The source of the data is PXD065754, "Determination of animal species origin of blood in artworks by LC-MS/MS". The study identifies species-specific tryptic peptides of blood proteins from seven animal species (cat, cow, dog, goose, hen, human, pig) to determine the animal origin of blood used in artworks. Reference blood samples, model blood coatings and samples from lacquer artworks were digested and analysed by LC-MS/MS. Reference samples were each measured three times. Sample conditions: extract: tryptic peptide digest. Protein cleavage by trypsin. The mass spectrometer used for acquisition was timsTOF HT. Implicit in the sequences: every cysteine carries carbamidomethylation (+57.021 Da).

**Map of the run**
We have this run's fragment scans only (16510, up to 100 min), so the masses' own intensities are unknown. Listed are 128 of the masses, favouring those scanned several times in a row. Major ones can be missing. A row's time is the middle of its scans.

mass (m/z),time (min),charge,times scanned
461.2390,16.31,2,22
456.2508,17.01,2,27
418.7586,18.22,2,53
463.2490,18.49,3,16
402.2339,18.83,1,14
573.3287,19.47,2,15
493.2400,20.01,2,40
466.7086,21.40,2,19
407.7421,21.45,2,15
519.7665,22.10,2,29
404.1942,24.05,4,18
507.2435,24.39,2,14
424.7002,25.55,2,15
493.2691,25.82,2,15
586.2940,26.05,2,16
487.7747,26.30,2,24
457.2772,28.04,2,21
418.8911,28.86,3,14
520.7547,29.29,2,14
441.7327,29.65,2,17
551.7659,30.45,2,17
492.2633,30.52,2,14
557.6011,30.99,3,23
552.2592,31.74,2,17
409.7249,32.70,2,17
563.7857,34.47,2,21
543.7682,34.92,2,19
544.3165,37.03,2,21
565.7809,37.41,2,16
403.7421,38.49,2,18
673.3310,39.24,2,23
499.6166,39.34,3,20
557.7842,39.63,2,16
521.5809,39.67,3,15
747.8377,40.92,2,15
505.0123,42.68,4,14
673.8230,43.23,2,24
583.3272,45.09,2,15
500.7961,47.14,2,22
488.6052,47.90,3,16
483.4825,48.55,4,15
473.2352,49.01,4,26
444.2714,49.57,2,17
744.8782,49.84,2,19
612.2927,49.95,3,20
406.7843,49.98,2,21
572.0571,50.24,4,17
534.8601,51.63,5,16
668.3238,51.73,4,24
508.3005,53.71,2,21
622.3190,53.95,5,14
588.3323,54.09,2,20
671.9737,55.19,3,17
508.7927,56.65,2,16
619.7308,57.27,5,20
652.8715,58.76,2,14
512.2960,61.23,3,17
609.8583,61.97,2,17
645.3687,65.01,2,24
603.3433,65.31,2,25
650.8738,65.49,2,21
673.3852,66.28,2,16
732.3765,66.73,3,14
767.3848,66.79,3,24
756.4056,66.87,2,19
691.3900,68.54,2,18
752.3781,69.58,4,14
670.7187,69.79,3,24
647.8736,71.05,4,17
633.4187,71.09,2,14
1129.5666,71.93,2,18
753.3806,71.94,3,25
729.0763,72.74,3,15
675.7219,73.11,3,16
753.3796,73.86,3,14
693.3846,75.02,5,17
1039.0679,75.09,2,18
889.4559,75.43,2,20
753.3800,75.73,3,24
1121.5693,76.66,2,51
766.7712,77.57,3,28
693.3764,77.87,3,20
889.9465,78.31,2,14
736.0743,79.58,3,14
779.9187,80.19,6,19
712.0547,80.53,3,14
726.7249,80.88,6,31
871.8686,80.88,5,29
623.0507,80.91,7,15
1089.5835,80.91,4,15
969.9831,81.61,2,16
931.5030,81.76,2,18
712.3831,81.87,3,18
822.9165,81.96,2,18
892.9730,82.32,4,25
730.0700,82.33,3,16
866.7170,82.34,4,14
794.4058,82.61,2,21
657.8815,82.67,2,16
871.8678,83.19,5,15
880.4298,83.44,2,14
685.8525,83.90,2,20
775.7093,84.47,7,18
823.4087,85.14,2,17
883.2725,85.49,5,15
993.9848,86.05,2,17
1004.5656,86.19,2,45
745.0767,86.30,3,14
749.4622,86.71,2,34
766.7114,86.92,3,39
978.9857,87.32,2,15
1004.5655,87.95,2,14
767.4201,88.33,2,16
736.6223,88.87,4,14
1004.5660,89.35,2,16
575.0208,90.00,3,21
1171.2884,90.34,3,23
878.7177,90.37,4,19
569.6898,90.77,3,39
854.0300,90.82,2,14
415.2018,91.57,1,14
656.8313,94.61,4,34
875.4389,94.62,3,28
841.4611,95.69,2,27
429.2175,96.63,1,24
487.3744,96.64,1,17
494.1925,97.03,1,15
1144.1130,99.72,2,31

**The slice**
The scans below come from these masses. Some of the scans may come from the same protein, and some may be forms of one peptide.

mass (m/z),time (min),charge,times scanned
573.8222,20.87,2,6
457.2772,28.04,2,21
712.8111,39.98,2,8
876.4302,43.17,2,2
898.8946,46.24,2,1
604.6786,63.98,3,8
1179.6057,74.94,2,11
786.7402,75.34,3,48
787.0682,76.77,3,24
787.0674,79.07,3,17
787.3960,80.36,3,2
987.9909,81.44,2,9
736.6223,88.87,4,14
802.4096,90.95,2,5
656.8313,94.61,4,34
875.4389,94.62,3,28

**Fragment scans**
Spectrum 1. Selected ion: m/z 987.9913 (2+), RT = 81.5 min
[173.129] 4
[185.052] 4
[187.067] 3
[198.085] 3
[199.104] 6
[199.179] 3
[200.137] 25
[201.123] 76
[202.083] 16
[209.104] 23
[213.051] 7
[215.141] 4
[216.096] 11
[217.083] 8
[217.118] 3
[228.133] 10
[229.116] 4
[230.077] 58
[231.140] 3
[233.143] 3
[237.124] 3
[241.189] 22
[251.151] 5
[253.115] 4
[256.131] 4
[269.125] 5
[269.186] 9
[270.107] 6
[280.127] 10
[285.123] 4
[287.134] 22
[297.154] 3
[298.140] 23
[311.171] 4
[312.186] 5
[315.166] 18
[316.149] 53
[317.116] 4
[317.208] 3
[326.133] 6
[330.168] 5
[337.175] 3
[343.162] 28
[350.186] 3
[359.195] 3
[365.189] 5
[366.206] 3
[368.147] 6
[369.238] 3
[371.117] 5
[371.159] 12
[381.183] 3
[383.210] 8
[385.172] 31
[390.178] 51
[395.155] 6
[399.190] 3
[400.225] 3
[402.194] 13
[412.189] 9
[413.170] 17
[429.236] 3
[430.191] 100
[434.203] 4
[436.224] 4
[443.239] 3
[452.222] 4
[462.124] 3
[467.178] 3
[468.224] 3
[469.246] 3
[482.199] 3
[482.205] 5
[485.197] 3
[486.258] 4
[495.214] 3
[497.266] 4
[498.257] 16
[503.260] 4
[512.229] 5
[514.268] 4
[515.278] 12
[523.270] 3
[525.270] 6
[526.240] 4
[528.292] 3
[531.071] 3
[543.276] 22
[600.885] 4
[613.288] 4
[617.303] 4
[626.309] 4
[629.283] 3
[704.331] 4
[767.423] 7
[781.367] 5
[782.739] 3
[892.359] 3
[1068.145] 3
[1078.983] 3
Peptide: SLDNISQALSELSNLHAY
Match probability: 0.99
Also possible: none
Source protein: Hemoglobin alpha D subunit (HBA1, A0A1V0ENH0) (or a close relative)
Peak annotations: 253.115 y2, 390.178 y3, 503.260 y4, 617.303 y5, 704.331 y6, 201.123 b2, 316.149 b3, 430.191 b4, 543.276 b5, 298.140 b3-H2O, 413.170 b4-NH3, 525.270 b5-H2O, 613.288 b6-NH3, 173.129 a2, 515.278 a5, 269.125 int SQA-H2O, 287.134 int SQA, 297.154 int NIS-H2O, 315.166 int NIS, 343.162 int LDN, 365.189 int NLH, 452.222 int SNLH

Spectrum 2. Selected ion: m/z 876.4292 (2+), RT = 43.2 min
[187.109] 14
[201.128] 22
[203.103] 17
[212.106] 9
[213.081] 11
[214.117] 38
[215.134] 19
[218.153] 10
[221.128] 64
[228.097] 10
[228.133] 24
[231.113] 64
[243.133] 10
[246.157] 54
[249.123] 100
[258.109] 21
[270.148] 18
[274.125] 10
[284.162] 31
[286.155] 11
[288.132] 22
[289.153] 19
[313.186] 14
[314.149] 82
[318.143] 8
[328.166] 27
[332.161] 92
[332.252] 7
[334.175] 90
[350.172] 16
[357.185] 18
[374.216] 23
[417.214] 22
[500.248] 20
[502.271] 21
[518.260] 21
Peptide: SVFTTVQESEAAQQAR
Match probability: 0.50
Also possible: something unlisted - 0.50
Source protein: Apolipoprotein C-III (A0A8B9IMQ2), if the peptide is right
Peak annotations: 246.157 y2, 374.216 y3, 502.271 y4, 187.109 b2, 334.175 b3, 357.185 y3-NH3, 417.214 b4-H2O, 518.260 b5-H2O, 332.161 int FTT-H2O, 350.172 int FTT

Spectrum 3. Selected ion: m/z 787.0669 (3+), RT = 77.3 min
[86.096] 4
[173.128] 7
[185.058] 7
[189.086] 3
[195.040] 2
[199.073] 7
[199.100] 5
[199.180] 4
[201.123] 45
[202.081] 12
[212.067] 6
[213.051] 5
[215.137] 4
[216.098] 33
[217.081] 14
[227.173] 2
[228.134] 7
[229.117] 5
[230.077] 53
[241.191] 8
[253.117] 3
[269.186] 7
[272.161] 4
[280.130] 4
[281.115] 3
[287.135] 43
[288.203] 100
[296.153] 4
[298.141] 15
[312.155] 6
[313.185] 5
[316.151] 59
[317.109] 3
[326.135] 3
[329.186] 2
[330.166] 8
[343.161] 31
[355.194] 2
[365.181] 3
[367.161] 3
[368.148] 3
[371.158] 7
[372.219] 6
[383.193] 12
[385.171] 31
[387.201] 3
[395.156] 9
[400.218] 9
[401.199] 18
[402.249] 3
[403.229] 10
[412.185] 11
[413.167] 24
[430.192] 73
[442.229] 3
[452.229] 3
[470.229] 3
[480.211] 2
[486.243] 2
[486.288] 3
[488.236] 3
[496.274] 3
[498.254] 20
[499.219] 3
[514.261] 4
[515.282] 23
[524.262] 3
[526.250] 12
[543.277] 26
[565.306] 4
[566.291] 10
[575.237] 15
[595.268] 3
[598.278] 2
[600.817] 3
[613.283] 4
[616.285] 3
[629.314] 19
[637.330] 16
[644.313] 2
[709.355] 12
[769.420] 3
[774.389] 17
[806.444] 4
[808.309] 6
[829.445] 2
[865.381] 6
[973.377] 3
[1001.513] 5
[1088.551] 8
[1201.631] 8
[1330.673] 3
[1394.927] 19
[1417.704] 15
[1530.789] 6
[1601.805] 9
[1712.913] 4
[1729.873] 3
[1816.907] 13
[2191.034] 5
Compared with scan 1, the neutral mass is about 384.21 Da heavier. The peaks in common include scan 1's b2, b3, b4 and b5. Moved by the same mass: scan 1's y2 to 637.330 (y5 here), y3 to 774.389 (y6 here), y5 to 1001.513 (y8 here), y6 to 1088.551 (y9 here).
Peptide: SLDNISQALSELSNLHAYN[Deamidated]LR
Match probability: 0.99
Also possible: none
Source protein: Hemoglobin alpha D subunit (HBA1, A0A1V0ENH0) (or a close relative)
Peak annotations: 288.203 y2, 403.229 y3, 566.291 y4, 637.330 y5, 774.389 y6, 1001.513 y8, 1088.551 y9, 1201.631 y10, 1330.673 y11, 1417.704 y12, 709.355 y12(2+), 1530.789 y13, 1729.873 y15, 1816.907 y16, 201.123 b2, 316.151 b3, 430.192 b4, 543.277 b5, 298.141 b3-H2O, 412.185 b4-H2O, 413.167 b4-NH3, 526.250 b5-NH3, 613.283 b6-NH3, 173.128 a2, 515.282 a5, 189.086 int SE-CO, 199.073 int SE-H2O, 202.081 int SN, 216.098 int SQ, 217.081 int SE, 228.134 int NI, 229.117 int LD, 230.077 int DN, 272.161 int ALS, 287.135 int SQA, 312.155 int LSE-H2O, 313.185 int QAL, 330.166 int LSE, 343.161 int LDN, 400.218 int ISQA, 86.096 Imm-L/I

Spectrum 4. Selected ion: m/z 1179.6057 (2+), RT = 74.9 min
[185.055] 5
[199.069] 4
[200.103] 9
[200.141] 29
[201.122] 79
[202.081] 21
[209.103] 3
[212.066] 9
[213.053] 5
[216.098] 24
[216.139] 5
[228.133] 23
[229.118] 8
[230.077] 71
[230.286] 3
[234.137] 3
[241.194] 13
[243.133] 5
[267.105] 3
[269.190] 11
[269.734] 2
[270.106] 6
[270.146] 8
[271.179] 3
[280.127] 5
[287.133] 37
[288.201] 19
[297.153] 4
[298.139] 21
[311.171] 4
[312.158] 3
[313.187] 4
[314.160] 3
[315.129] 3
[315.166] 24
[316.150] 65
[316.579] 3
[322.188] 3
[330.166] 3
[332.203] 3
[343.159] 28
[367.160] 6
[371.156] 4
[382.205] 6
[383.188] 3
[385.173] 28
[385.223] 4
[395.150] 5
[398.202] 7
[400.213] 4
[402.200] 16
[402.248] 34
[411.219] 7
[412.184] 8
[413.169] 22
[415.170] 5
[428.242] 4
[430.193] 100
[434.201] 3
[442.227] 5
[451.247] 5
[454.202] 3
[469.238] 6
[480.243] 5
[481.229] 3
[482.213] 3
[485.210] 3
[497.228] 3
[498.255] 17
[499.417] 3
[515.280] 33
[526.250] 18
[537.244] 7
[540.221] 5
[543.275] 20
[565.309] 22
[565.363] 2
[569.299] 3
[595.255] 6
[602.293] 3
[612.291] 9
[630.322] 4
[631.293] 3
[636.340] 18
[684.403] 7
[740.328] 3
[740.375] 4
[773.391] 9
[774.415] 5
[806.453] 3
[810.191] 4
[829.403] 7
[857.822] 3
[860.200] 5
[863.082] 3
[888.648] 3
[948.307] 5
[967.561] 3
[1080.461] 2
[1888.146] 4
Against scan 3, this peptide measures about 0.98 Da lighter. Shared peaks include that scan's b2, b3, b4, b5 and y2. Shifted by that mass: scan 3's y3 to 402.248, y4 to 565.309, y5 to 636.340, y6 to 773.391.
Peptide: SLDNISQALSELSNLHAYNLR
Match probability: 0.99
Also possible: none
Source protein: Hemoglobin alpha D subunit (HBA1, A0A1V0ENH0) (or a close relative)
Peak annotations: 288.201 y2, 402.248 y3, 565.309 y4, 636.340 y5, 773.391 y6, 201.122 b2, 316.150 b3, 430.193 b4, 543.275 b5, 829.403 b8, 271.179 y2-NH3, 385.223 y3-NH3, 298.139 b3-H2O, 412.184 b4-H2O, 413.169 b4-NH3, 526.250 b5-NH3, 612.291 b6-H2O, 402.200 a4, 515.280 a5, 200.103 int QA, 200.141 int NI-CO, 202.081 int SN, 209.103 int HA, 216.098 int SQ, 228.133 int NI, 229.118 int LD, 230.077 int DN, 243.133 int EL, 287.133 int SQA, 297.153 int NIS-H2O, 313.187 int QAL, 315.166 int NIS, 322.188 int LHA, 330.166 int LSE, 343.159 int LDN

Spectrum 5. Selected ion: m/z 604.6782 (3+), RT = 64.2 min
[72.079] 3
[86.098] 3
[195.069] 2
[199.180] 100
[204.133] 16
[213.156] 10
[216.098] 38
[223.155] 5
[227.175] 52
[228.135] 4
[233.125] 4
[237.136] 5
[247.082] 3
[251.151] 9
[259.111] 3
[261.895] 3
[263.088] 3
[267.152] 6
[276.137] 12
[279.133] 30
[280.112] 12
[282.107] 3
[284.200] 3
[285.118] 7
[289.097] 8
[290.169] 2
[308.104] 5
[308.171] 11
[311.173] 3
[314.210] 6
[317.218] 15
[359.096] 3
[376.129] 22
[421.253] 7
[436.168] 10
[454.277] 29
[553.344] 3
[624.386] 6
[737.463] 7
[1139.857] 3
Peptide: LLSQCFQVVLAVHLGK
Match probability: 0.99
Also possible: none
Source protein: Hemoglobin alpha D subunit (HBA1, A0A1V0ENH0) (or a close relative)
Peak annotations: 204.133 y2, 317.218 y3, 454.277 y4, 553.344 y5, 624.386 y6, 737.463 y7, 227.175 b2, 314.210 b3, 199.180 a2, 216.098 int SQ, 223.155 int HL-CO, 228.135 int QV, 237.136 int VH, 251.151 int HL, 280.112 int CF-CO, 289.097 int QC, 308.104 int CF, 308.171 int AVH, 376.129 int SQC, 421.253 int LAVH, 72.079 Imm-V, 86.098 Imm-L/I

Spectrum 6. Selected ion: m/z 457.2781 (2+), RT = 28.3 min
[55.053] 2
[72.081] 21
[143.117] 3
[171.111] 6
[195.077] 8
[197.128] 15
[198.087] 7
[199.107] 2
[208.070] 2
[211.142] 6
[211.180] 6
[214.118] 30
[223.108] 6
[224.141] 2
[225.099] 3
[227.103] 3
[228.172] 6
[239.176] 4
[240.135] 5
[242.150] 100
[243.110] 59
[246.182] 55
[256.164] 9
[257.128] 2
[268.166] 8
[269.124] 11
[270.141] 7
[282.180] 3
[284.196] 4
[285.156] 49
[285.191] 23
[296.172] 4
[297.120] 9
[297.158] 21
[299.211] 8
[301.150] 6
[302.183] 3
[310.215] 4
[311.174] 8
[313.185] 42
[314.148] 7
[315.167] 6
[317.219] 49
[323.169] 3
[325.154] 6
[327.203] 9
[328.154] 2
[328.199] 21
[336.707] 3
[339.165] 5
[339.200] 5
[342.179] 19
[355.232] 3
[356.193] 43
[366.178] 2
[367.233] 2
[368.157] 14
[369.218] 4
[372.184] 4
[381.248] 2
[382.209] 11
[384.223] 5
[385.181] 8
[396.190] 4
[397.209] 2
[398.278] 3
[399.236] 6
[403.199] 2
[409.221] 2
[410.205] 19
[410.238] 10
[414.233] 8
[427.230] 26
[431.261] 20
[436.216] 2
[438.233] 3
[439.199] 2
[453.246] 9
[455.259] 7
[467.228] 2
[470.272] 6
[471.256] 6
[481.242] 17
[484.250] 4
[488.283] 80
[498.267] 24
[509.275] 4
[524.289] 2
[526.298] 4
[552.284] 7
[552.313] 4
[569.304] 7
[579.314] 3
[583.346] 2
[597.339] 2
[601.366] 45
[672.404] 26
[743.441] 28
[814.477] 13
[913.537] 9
Peptide: VAAALGNAVK
Match probability: 0.99
Also possible: none
Source protein: Hemoglobin alpha D subunit (HBA1, A0A1V0ENH0) (or a close relative)
Peak annotations: 246.182 y2, 317.219 y3, 431.261 y4, 488.283 y5, 601.366 y6, 672.404 y7, 336.707 y7(2+), 743.441 y8, 814.477 y9, 171.111 b2, 242.150 b3, 313.185 b4, 597.339 b7, 228.172 y2-H2O, 414.233 y4-NH3, 471.256 y5-NH3, 399.236 y9-NH3(2+), 224.141 b3-H2O, 143.117 a2, 285.191 a4, 214.118 int AAA, 243.110 int GNA, 256.164 int AAL, 285.156 int LGN, 327.203 int AAAL, 342.179 int GNAV, 356.193 int ALGN, 72.081 Imm-V

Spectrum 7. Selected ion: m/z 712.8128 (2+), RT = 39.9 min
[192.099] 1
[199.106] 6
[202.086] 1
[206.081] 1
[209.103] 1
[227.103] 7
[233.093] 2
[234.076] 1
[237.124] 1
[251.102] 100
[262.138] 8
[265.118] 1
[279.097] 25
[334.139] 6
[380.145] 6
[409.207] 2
Peptide: DYTPEMHAAFDK
Match probability: 0.90
Also possible: none
Source protein: Hemoglobin alpha D subunit (HBA1, A0A1V0ENH0) (or a close relative)
Peak annotations: 262.138 y2, 409.207 y3, 279.097 b2, 380.145 b3, 251.102 a2, 199.106 int TP, 209.103 int HA, 227.103 int PE, 237.124 int YT-CO, 265.118 int YT, 334.139 int AFD

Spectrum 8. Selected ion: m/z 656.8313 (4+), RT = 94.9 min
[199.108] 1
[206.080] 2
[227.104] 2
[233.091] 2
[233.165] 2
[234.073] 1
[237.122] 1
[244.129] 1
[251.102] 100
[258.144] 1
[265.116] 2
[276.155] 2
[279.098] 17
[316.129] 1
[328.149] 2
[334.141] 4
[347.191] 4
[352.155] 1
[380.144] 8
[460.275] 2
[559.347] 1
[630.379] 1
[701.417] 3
Peptide: DYTPEMHAAFDKFLSAVAAVLAEK
Match probability: 0.90
Also possible: none
Source protein: Hemoglobin alpha D subunit (HBA1, A0A1V0ENH0) (or a close relative)
Peak annotations: 276.155 y2, 347.191 y3, 460.275 y4, 559.347 y5, 630.379 y6, 701.417 y7, 279.098 b2, 380.144 b3, 258.144 y2-H2O, 251.102 a2, 199.108 int TP, 227.104 int PE, 237.122 int YT-CO, 244.129 int DK, 265.116 int YT, 328.149 int TPE, 334.141 int AFD

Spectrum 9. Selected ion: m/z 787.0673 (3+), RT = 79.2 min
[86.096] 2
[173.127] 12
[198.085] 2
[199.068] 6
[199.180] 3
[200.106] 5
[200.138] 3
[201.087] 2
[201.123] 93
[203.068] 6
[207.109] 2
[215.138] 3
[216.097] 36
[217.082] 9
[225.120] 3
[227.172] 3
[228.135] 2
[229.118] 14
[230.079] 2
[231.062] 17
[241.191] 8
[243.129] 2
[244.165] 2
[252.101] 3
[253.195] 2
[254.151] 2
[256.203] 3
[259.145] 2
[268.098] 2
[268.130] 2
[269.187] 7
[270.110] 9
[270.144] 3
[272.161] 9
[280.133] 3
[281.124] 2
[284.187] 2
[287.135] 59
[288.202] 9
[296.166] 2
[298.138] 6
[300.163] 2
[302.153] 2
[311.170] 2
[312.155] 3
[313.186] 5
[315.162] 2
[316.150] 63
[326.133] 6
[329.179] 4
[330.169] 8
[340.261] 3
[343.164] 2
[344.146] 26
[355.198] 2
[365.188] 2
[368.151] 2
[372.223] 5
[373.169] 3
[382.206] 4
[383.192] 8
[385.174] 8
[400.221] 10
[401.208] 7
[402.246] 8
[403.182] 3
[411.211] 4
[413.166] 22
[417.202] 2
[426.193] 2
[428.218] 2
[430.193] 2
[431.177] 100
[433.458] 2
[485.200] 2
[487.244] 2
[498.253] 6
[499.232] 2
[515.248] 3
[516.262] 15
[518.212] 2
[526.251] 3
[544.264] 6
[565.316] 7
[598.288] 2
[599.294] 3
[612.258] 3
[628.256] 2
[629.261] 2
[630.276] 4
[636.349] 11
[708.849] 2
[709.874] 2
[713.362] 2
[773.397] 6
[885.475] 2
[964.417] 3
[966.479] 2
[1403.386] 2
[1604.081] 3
The same precursor as scan 3, but 2 min later. A modification may sit on another residue here, which would move the fragments between the two sites. Recurring here: that scan's b2, b3 and y2.
Peptide: SLDN[Deamidated]ISQALSELSNLHAYNLR
Match probability: 0.75
Also possible: something unlisted - 0.25
Source protein: Hemoglobin alpha D subunit (HBA1, A0A1V0ENH0) (or a close relative), if the peptide is right
Peak annotations: 288.202 y2, 402.246 y3, 565.316 y4, 636.349 y5, 773.397 y6, 201.123 b2, 316.150 b3, 431.177 b4, 544.264 b5, 298.138 b3-H2O, 413.166 b4-H2O, 526.251 b5-H2O, 173.127 a2, 403.182 a4, 198.085 int SQ-H2O, 200.138 int NL-CO, 203.068 int DN[Deamidated]-CO, 216.097 int SQ, 217.082 int SE, 228.135 int NL, 229.118 int LD, 231.062 int DN[Deamidated], 254.151 int ALS-H2O, 272.161 int ALS, 287.135 int SQA, 311.170 int ISQ-H2O, 313.186 int QAL, 329.179 int ISQ, 344.146 int LDN[Deamidated], 400.221 int ISQA, 86.096 Imm-L/I

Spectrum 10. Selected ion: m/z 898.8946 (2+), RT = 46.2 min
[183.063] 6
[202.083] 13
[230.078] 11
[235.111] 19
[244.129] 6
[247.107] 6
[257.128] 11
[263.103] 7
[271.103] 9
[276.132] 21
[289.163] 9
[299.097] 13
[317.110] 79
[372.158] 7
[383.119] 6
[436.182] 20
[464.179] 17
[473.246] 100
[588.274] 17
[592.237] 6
Peptide: SGGDFQQDFQVDPSNR
Match probability: 0.90
Also possible: none
Source protein: C-type lectin domain-containing protein (A2M, A0A8B9DKX2)
Peak annotations: 289.163 y2, 473.246 y4, 588.274 y5, 202.083 b3, 317.110 b4, 464.179 b5, 592.237 b6, 299.097 b4-H2O, 436.182 a5, 230.078 int GGD, 263.103 int DF, 276.132 int FQ

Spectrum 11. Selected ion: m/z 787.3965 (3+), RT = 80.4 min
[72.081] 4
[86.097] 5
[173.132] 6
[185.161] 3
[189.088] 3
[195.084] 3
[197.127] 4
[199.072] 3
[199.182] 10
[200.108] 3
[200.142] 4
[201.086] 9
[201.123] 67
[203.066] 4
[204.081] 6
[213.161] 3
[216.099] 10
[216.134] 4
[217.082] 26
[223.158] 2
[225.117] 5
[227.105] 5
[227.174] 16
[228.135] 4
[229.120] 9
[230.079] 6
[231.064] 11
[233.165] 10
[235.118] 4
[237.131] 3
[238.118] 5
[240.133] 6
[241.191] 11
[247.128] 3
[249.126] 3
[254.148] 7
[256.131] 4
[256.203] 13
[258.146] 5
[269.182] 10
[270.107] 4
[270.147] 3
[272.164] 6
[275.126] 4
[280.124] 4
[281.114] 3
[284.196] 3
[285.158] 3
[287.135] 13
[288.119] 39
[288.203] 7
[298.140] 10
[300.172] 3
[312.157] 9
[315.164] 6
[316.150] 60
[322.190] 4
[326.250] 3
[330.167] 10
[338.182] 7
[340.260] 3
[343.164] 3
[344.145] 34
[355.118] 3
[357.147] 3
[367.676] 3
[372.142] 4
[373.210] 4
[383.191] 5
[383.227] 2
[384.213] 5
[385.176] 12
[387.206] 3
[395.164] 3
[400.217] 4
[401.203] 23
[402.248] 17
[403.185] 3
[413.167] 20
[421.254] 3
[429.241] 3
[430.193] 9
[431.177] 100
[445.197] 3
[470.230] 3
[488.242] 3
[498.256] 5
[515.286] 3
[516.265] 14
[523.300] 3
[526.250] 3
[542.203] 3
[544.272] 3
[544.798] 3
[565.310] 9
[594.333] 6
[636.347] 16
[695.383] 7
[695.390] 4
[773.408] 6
Peptide: SLDN[Deamidated]ISQALSELSN[Deamidated]LHAYNLR
Match probability: 0.30
Also possible: SLDN[Deamidated]ISQ[Deamidated]ALSELSNLHAYNLR - 0.25; SLDNISQ[Deamidated]ALSELSN[Deamidated]LHAYNLR - 0.15; SLDN[Deamidated]ISQALSELSNLHAYNLR picked at isotope +1 - 0.10; something unlisted - 0.20
Source protein: Hemoglobin alpha D subunit (HBA1, A0A1V0ENH0) (or a close relative), if the peptide is right
Peak annotations for the first candidate: 288.203 y2, 402.248 y3, 565.310 y4, 636.347 y5, 773.408 y6, 387.206 y6(2+), 201.123 b2, 316.150 b3, 431.177 b4, 298.140 b3-H2O, 413.167 b4-H2O, 526.250 b5-H2O, 403.185 a4, 287.135 int SQA, 312.157 int LSE-H2O, 330.167 int LSE, 344.145 int LDN[Deamidated], 400.217 int ISQA, 401.203 int ALSE, 86.097 Imm-L/I

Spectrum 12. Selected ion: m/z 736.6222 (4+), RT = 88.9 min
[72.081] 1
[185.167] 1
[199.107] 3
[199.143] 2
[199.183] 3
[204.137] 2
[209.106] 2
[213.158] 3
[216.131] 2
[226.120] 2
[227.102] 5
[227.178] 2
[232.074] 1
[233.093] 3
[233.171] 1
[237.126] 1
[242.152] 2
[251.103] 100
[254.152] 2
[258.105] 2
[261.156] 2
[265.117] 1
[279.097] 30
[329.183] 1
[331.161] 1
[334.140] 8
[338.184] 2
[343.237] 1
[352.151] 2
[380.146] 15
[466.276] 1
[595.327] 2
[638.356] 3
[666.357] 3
Relative to scan 8, this peptide measures about 319.16 Da heavier. The peaks in common include scan 8's b2 and b3. Moved by the same mass: that scan's y2 to 595.327 (y4 here), y3 to 666.357 (y5 here).
Peptide: DYTPEMHAAFDKFLSAVAAVLAEKYR
Match probability: 0.60
Also possible: something unlisted - 0.40
Source protein: Hemoglobin alpha D subunit (HBA1, A0A1V0ENH0) (or a close relative), if the peptide is right
Peak annotations: 338.184 y2, 466.276 y3, 595.327 y4, 666.357 y5, 279.097 b2, 380.146 b3, 251.103 a2, 352.151 a3, 185.167 int VL-CO, 199.107 int TP, 209.106 int HA, 213.158 int VL, 227.102 int PE, 237.126 int YT-CO, 242.152 int AVA, 265.117 int YT, 329.183 int AEK, 334.140 int AFD, 72.081 Imm-V

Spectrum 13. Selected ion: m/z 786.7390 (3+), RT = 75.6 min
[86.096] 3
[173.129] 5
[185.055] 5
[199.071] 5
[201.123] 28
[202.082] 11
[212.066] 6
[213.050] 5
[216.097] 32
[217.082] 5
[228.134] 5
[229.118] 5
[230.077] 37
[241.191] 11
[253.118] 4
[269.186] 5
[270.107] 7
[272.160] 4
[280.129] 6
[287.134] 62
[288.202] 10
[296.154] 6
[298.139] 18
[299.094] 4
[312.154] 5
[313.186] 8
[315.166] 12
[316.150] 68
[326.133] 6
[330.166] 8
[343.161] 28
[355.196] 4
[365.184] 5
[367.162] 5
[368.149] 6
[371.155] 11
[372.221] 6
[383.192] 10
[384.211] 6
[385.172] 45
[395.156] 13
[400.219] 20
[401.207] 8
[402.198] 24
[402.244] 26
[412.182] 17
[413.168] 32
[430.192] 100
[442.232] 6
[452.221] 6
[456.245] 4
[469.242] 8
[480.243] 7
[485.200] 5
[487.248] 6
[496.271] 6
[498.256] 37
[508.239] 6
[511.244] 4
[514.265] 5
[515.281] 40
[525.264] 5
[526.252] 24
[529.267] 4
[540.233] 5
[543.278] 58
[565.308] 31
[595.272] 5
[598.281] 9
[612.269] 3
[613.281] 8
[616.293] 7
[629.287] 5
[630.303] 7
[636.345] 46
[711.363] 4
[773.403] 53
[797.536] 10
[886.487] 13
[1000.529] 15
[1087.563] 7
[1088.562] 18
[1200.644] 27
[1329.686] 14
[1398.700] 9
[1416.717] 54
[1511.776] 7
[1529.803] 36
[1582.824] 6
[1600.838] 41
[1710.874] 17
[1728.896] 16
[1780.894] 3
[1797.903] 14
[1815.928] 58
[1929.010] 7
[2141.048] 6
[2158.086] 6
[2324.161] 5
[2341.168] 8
Same neutral mass as scan 4, at another charge. Recurring here: scan 4's b3, b4, b5, y2, y3, y4, y5 and y6.
Peptide: SLDNISQALSELSNLHAYNLR
Match probability: 0.99
Also possible: none
Source protein: Hemoglobin alpha D subunit (HBA1, A0A1V0ENH0) (or a close relative)
Peak annotations: 288.202 y2, 402.244 y3, 565.308 y4, 636.345 y5, 773.403 y6, 886.487 y7, 1000.529 y8, 1087.563 y9, 1200.644 y10, 1329.686 y11, 1416.717 y12, 1529.803 y13, 1600.838 y14, 1728.896 y15, 1815.928 y16, 1929.010 y17, 2158.086 y19, 201.123 b2, 316.150 b3, 430.192 b4, 543.278 b5, 630.303 b6, 1398.700 y12-H2O, 1582.824 y14-H2O, 1710.874 y15-H2O, 1797.903 y16-H2O, 2141.048 y19-NH3, 298.139 b3-H2O, 412.182 b4-H2O, 413.168 b4-NH3, 525.264 b5-H2O, 526.252 b5-NH3, 613.281 b6-NH3, 173.129 a2, 402.198 a4, 515.281 a5, 199.071 int SE-H2O, 202.082 int SN, 216.097 int SQ, 217.082 int SE, 228.134 int NI, 229.118 int LD, 230.077 int DN, 272.160 int ALS, 287.134 int SQA, 312.154 int LSE-H2O, 313.186 int QAL, 315.166 int NIS, 330.166 int LSE, 343.161 int LDN, 400.219 int ISQA, 452.221 int SNLH, 456.245 int LDNI, 86.096 Imm-L/I

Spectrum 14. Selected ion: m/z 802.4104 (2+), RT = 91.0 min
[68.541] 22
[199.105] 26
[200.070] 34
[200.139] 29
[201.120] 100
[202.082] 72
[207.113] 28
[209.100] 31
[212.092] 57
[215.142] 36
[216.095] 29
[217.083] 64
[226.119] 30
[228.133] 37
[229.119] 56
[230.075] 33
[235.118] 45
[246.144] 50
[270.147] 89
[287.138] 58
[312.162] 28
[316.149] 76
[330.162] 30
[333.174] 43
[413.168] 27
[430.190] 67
Compared with scan 1, this peptide measures about 371.16 Da lighter. Recurring here: scan 1's b2, b3 and b4. Moved by the same mass: scan 1's y5 to 246.144 (y2 here), y6 to 333.174 (y3 here).
Peptide: SLDNISQALSELSNL
Match probability: 0.75
Also possible: something unlisted - 0.25
Source protein: Hemoglobin alpha D subunit (HBA1, A0A1V0ENH0) (or a close relative), if the peptide is right
Peak annotations: 246.144 y2, 333.174 y3, 201.120 b2, 316.149 b3, 430.190 b4, 228.133 y2-H2O, 229.119 y2-NH3, 413.168 b4-NH3, 330.162 int LSE

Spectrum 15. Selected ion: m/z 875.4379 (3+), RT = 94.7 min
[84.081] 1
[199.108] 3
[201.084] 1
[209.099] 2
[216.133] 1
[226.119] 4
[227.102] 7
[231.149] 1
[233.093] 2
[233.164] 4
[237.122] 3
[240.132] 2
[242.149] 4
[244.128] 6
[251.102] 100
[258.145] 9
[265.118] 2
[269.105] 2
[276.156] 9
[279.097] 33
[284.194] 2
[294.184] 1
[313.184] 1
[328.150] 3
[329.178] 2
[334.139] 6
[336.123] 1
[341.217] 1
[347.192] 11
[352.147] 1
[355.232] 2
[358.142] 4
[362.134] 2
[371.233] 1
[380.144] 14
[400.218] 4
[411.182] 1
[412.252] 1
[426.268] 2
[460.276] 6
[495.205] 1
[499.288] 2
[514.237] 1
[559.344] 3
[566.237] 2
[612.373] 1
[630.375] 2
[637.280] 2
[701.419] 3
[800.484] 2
The same neutral mass as scan 8, in a different charge state and at about the same time. Shared peaks include that scan's b2, b3, y2, y3, y4, y5, y6 and y7.
Peptide: DYTPEMHAAFDKFLSAVAAVLAEK
Match probability: 0.90
Also possible: none
Source protein: Hemoglobin alpha D subunit (HBA1, A0A1V0ENH0) (or a close relative)
Peak annotations: 276.156 y2, 347.192 y3, 460.276 y4, 559.344 y5, 630.375 y6, 701.419 y7, 800.484 y8, 279.097 b2, 380.144 b3, 258.145 y2-H2O, 329.178 y3-H2O, 612.373 y6-H2O, 362.134 b3-H2O, 251.102 a2, 352.147 a3, 199.108 int TP, 216.133 int DK-CO, 227.102 int PE, 237.122 int YT-CO, 242.149 int AVA, 244.128 int DK, 265.118 int YT, 269.105 int MH, 284.194 int AVL, 313.184 int AVAA, 328.150 int TPE, 334.139 int AFD, 341.217 int VAAV, 355.232 int AAVL, 358.142 int PEM, 411.182 int MHAA, 566.237 int PEMHA, 84.081 Imm-K-NH3

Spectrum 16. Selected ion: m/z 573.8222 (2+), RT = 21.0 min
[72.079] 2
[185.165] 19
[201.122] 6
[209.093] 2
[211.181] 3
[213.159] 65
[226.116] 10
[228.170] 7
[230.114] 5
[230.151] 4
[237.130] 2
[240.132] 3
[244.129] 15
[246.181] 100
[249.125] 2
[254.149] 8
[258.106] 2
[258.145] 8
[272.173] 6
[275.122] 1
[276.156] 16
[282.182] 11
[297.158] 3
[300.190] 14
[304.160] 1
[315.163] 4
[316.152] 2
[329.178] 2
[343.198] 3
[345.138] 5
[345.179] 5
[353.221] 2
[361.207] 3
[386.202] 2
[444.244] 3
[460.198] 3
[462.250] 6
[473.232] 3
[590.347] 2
Peptide: AVSAGSIVESVK
Match probability: 0.99
Also possible: none
Source protein: receptor protein-tyrosine kinase (A0A8B9ELQ7)
Peak annotations: 246.181 y2, 462.250 y4, 258.145 b3, 329.178 b4, 386.202 b5, 473.232 b6, 228.170 y2-H2O, 444.244 y4-H2O, 240.132 b3-H2O, 230.151 a3, 282.182 int SIV-H2O, 300.190 int SIV, 315.163 int VSAG, 72.079 Imm-V

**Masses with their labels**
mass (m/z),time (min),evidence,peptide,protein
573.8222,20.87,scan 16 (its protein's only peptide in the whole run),AVSAGSIVESVK,receptor protein-tyrosine kinase (A0A8B9ELQ7) (rests on one peptide)
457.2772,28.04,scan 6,VAAALGNAVK,HBA1 (or a close relative)
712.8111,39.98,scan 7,DYTPEMHAAFDK,HBA1 (or a close relative)
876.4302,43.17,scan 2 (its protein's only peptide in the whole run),SVFTTVQESEAAQQAR (only a guess),"Apolipoprotein C-III (A0A8B9IMQ2), if the peptide is right (rests on one peptide)"
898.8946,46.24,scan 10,SGGDFQQDFQVDPSNR,A2M
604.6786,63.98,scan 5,LLSQCFQVVLAVHLGK,HBA1 (or a close relative)
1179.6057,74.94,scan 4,SLDNISQALSELSNLHAYNLR,HBA1 (or a close relative)
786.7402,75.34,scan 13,SLDNISQALSELSNLHAYNLR,HBA1 (or a close relative)
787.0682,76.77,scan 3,SLDNISQALSELSNLHAYN[Deamidated]LR,HBA1 (or a close relative)
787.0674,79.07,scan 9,SLDN[Deamidated]ISQALSELSNLHAYNLR (uncertain),"HBA1 (or a close relative), if the peptide is right"
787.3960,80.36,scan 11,SLDN[Deamidated]ISQALSELSN[Deamidated]LHAYNLR (only a guess),"HBA1 (or a close relative), if the peptide is right"
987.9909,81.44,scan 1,SLDNISQALSELSNLHAY,HBA1 (or a close relative)
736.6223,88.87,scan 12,DYTPEMHAAFDKFLSAVAAVLAEKYR (uncertain),"HBA1 (or a close relative), if the peptide is right"
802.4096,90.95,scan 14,SLDNISQALSELSNL (uncertain),"HBA1 (or a close relative), if the peptide is right"
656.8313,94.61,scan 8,DYTPEMHAAFDKFLSAVAAVLAEK,HBA1 (or a close relative)
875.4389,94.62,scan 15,DYTPEMHAAFDKFLSAVAAVLAEK,HBA1 (or a close relative)

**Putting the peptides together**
- Scans 1, 3, 4, 5, 6, 7, 8, 13 and 15: 6 peptides of Hemoglobin alpha D subunit (HBA1, A0A1V0ENH0). These scans cover residues 62-92 and 100-139 of its 141 residues. Scans 9, 11, 12 and 14 may belong here too.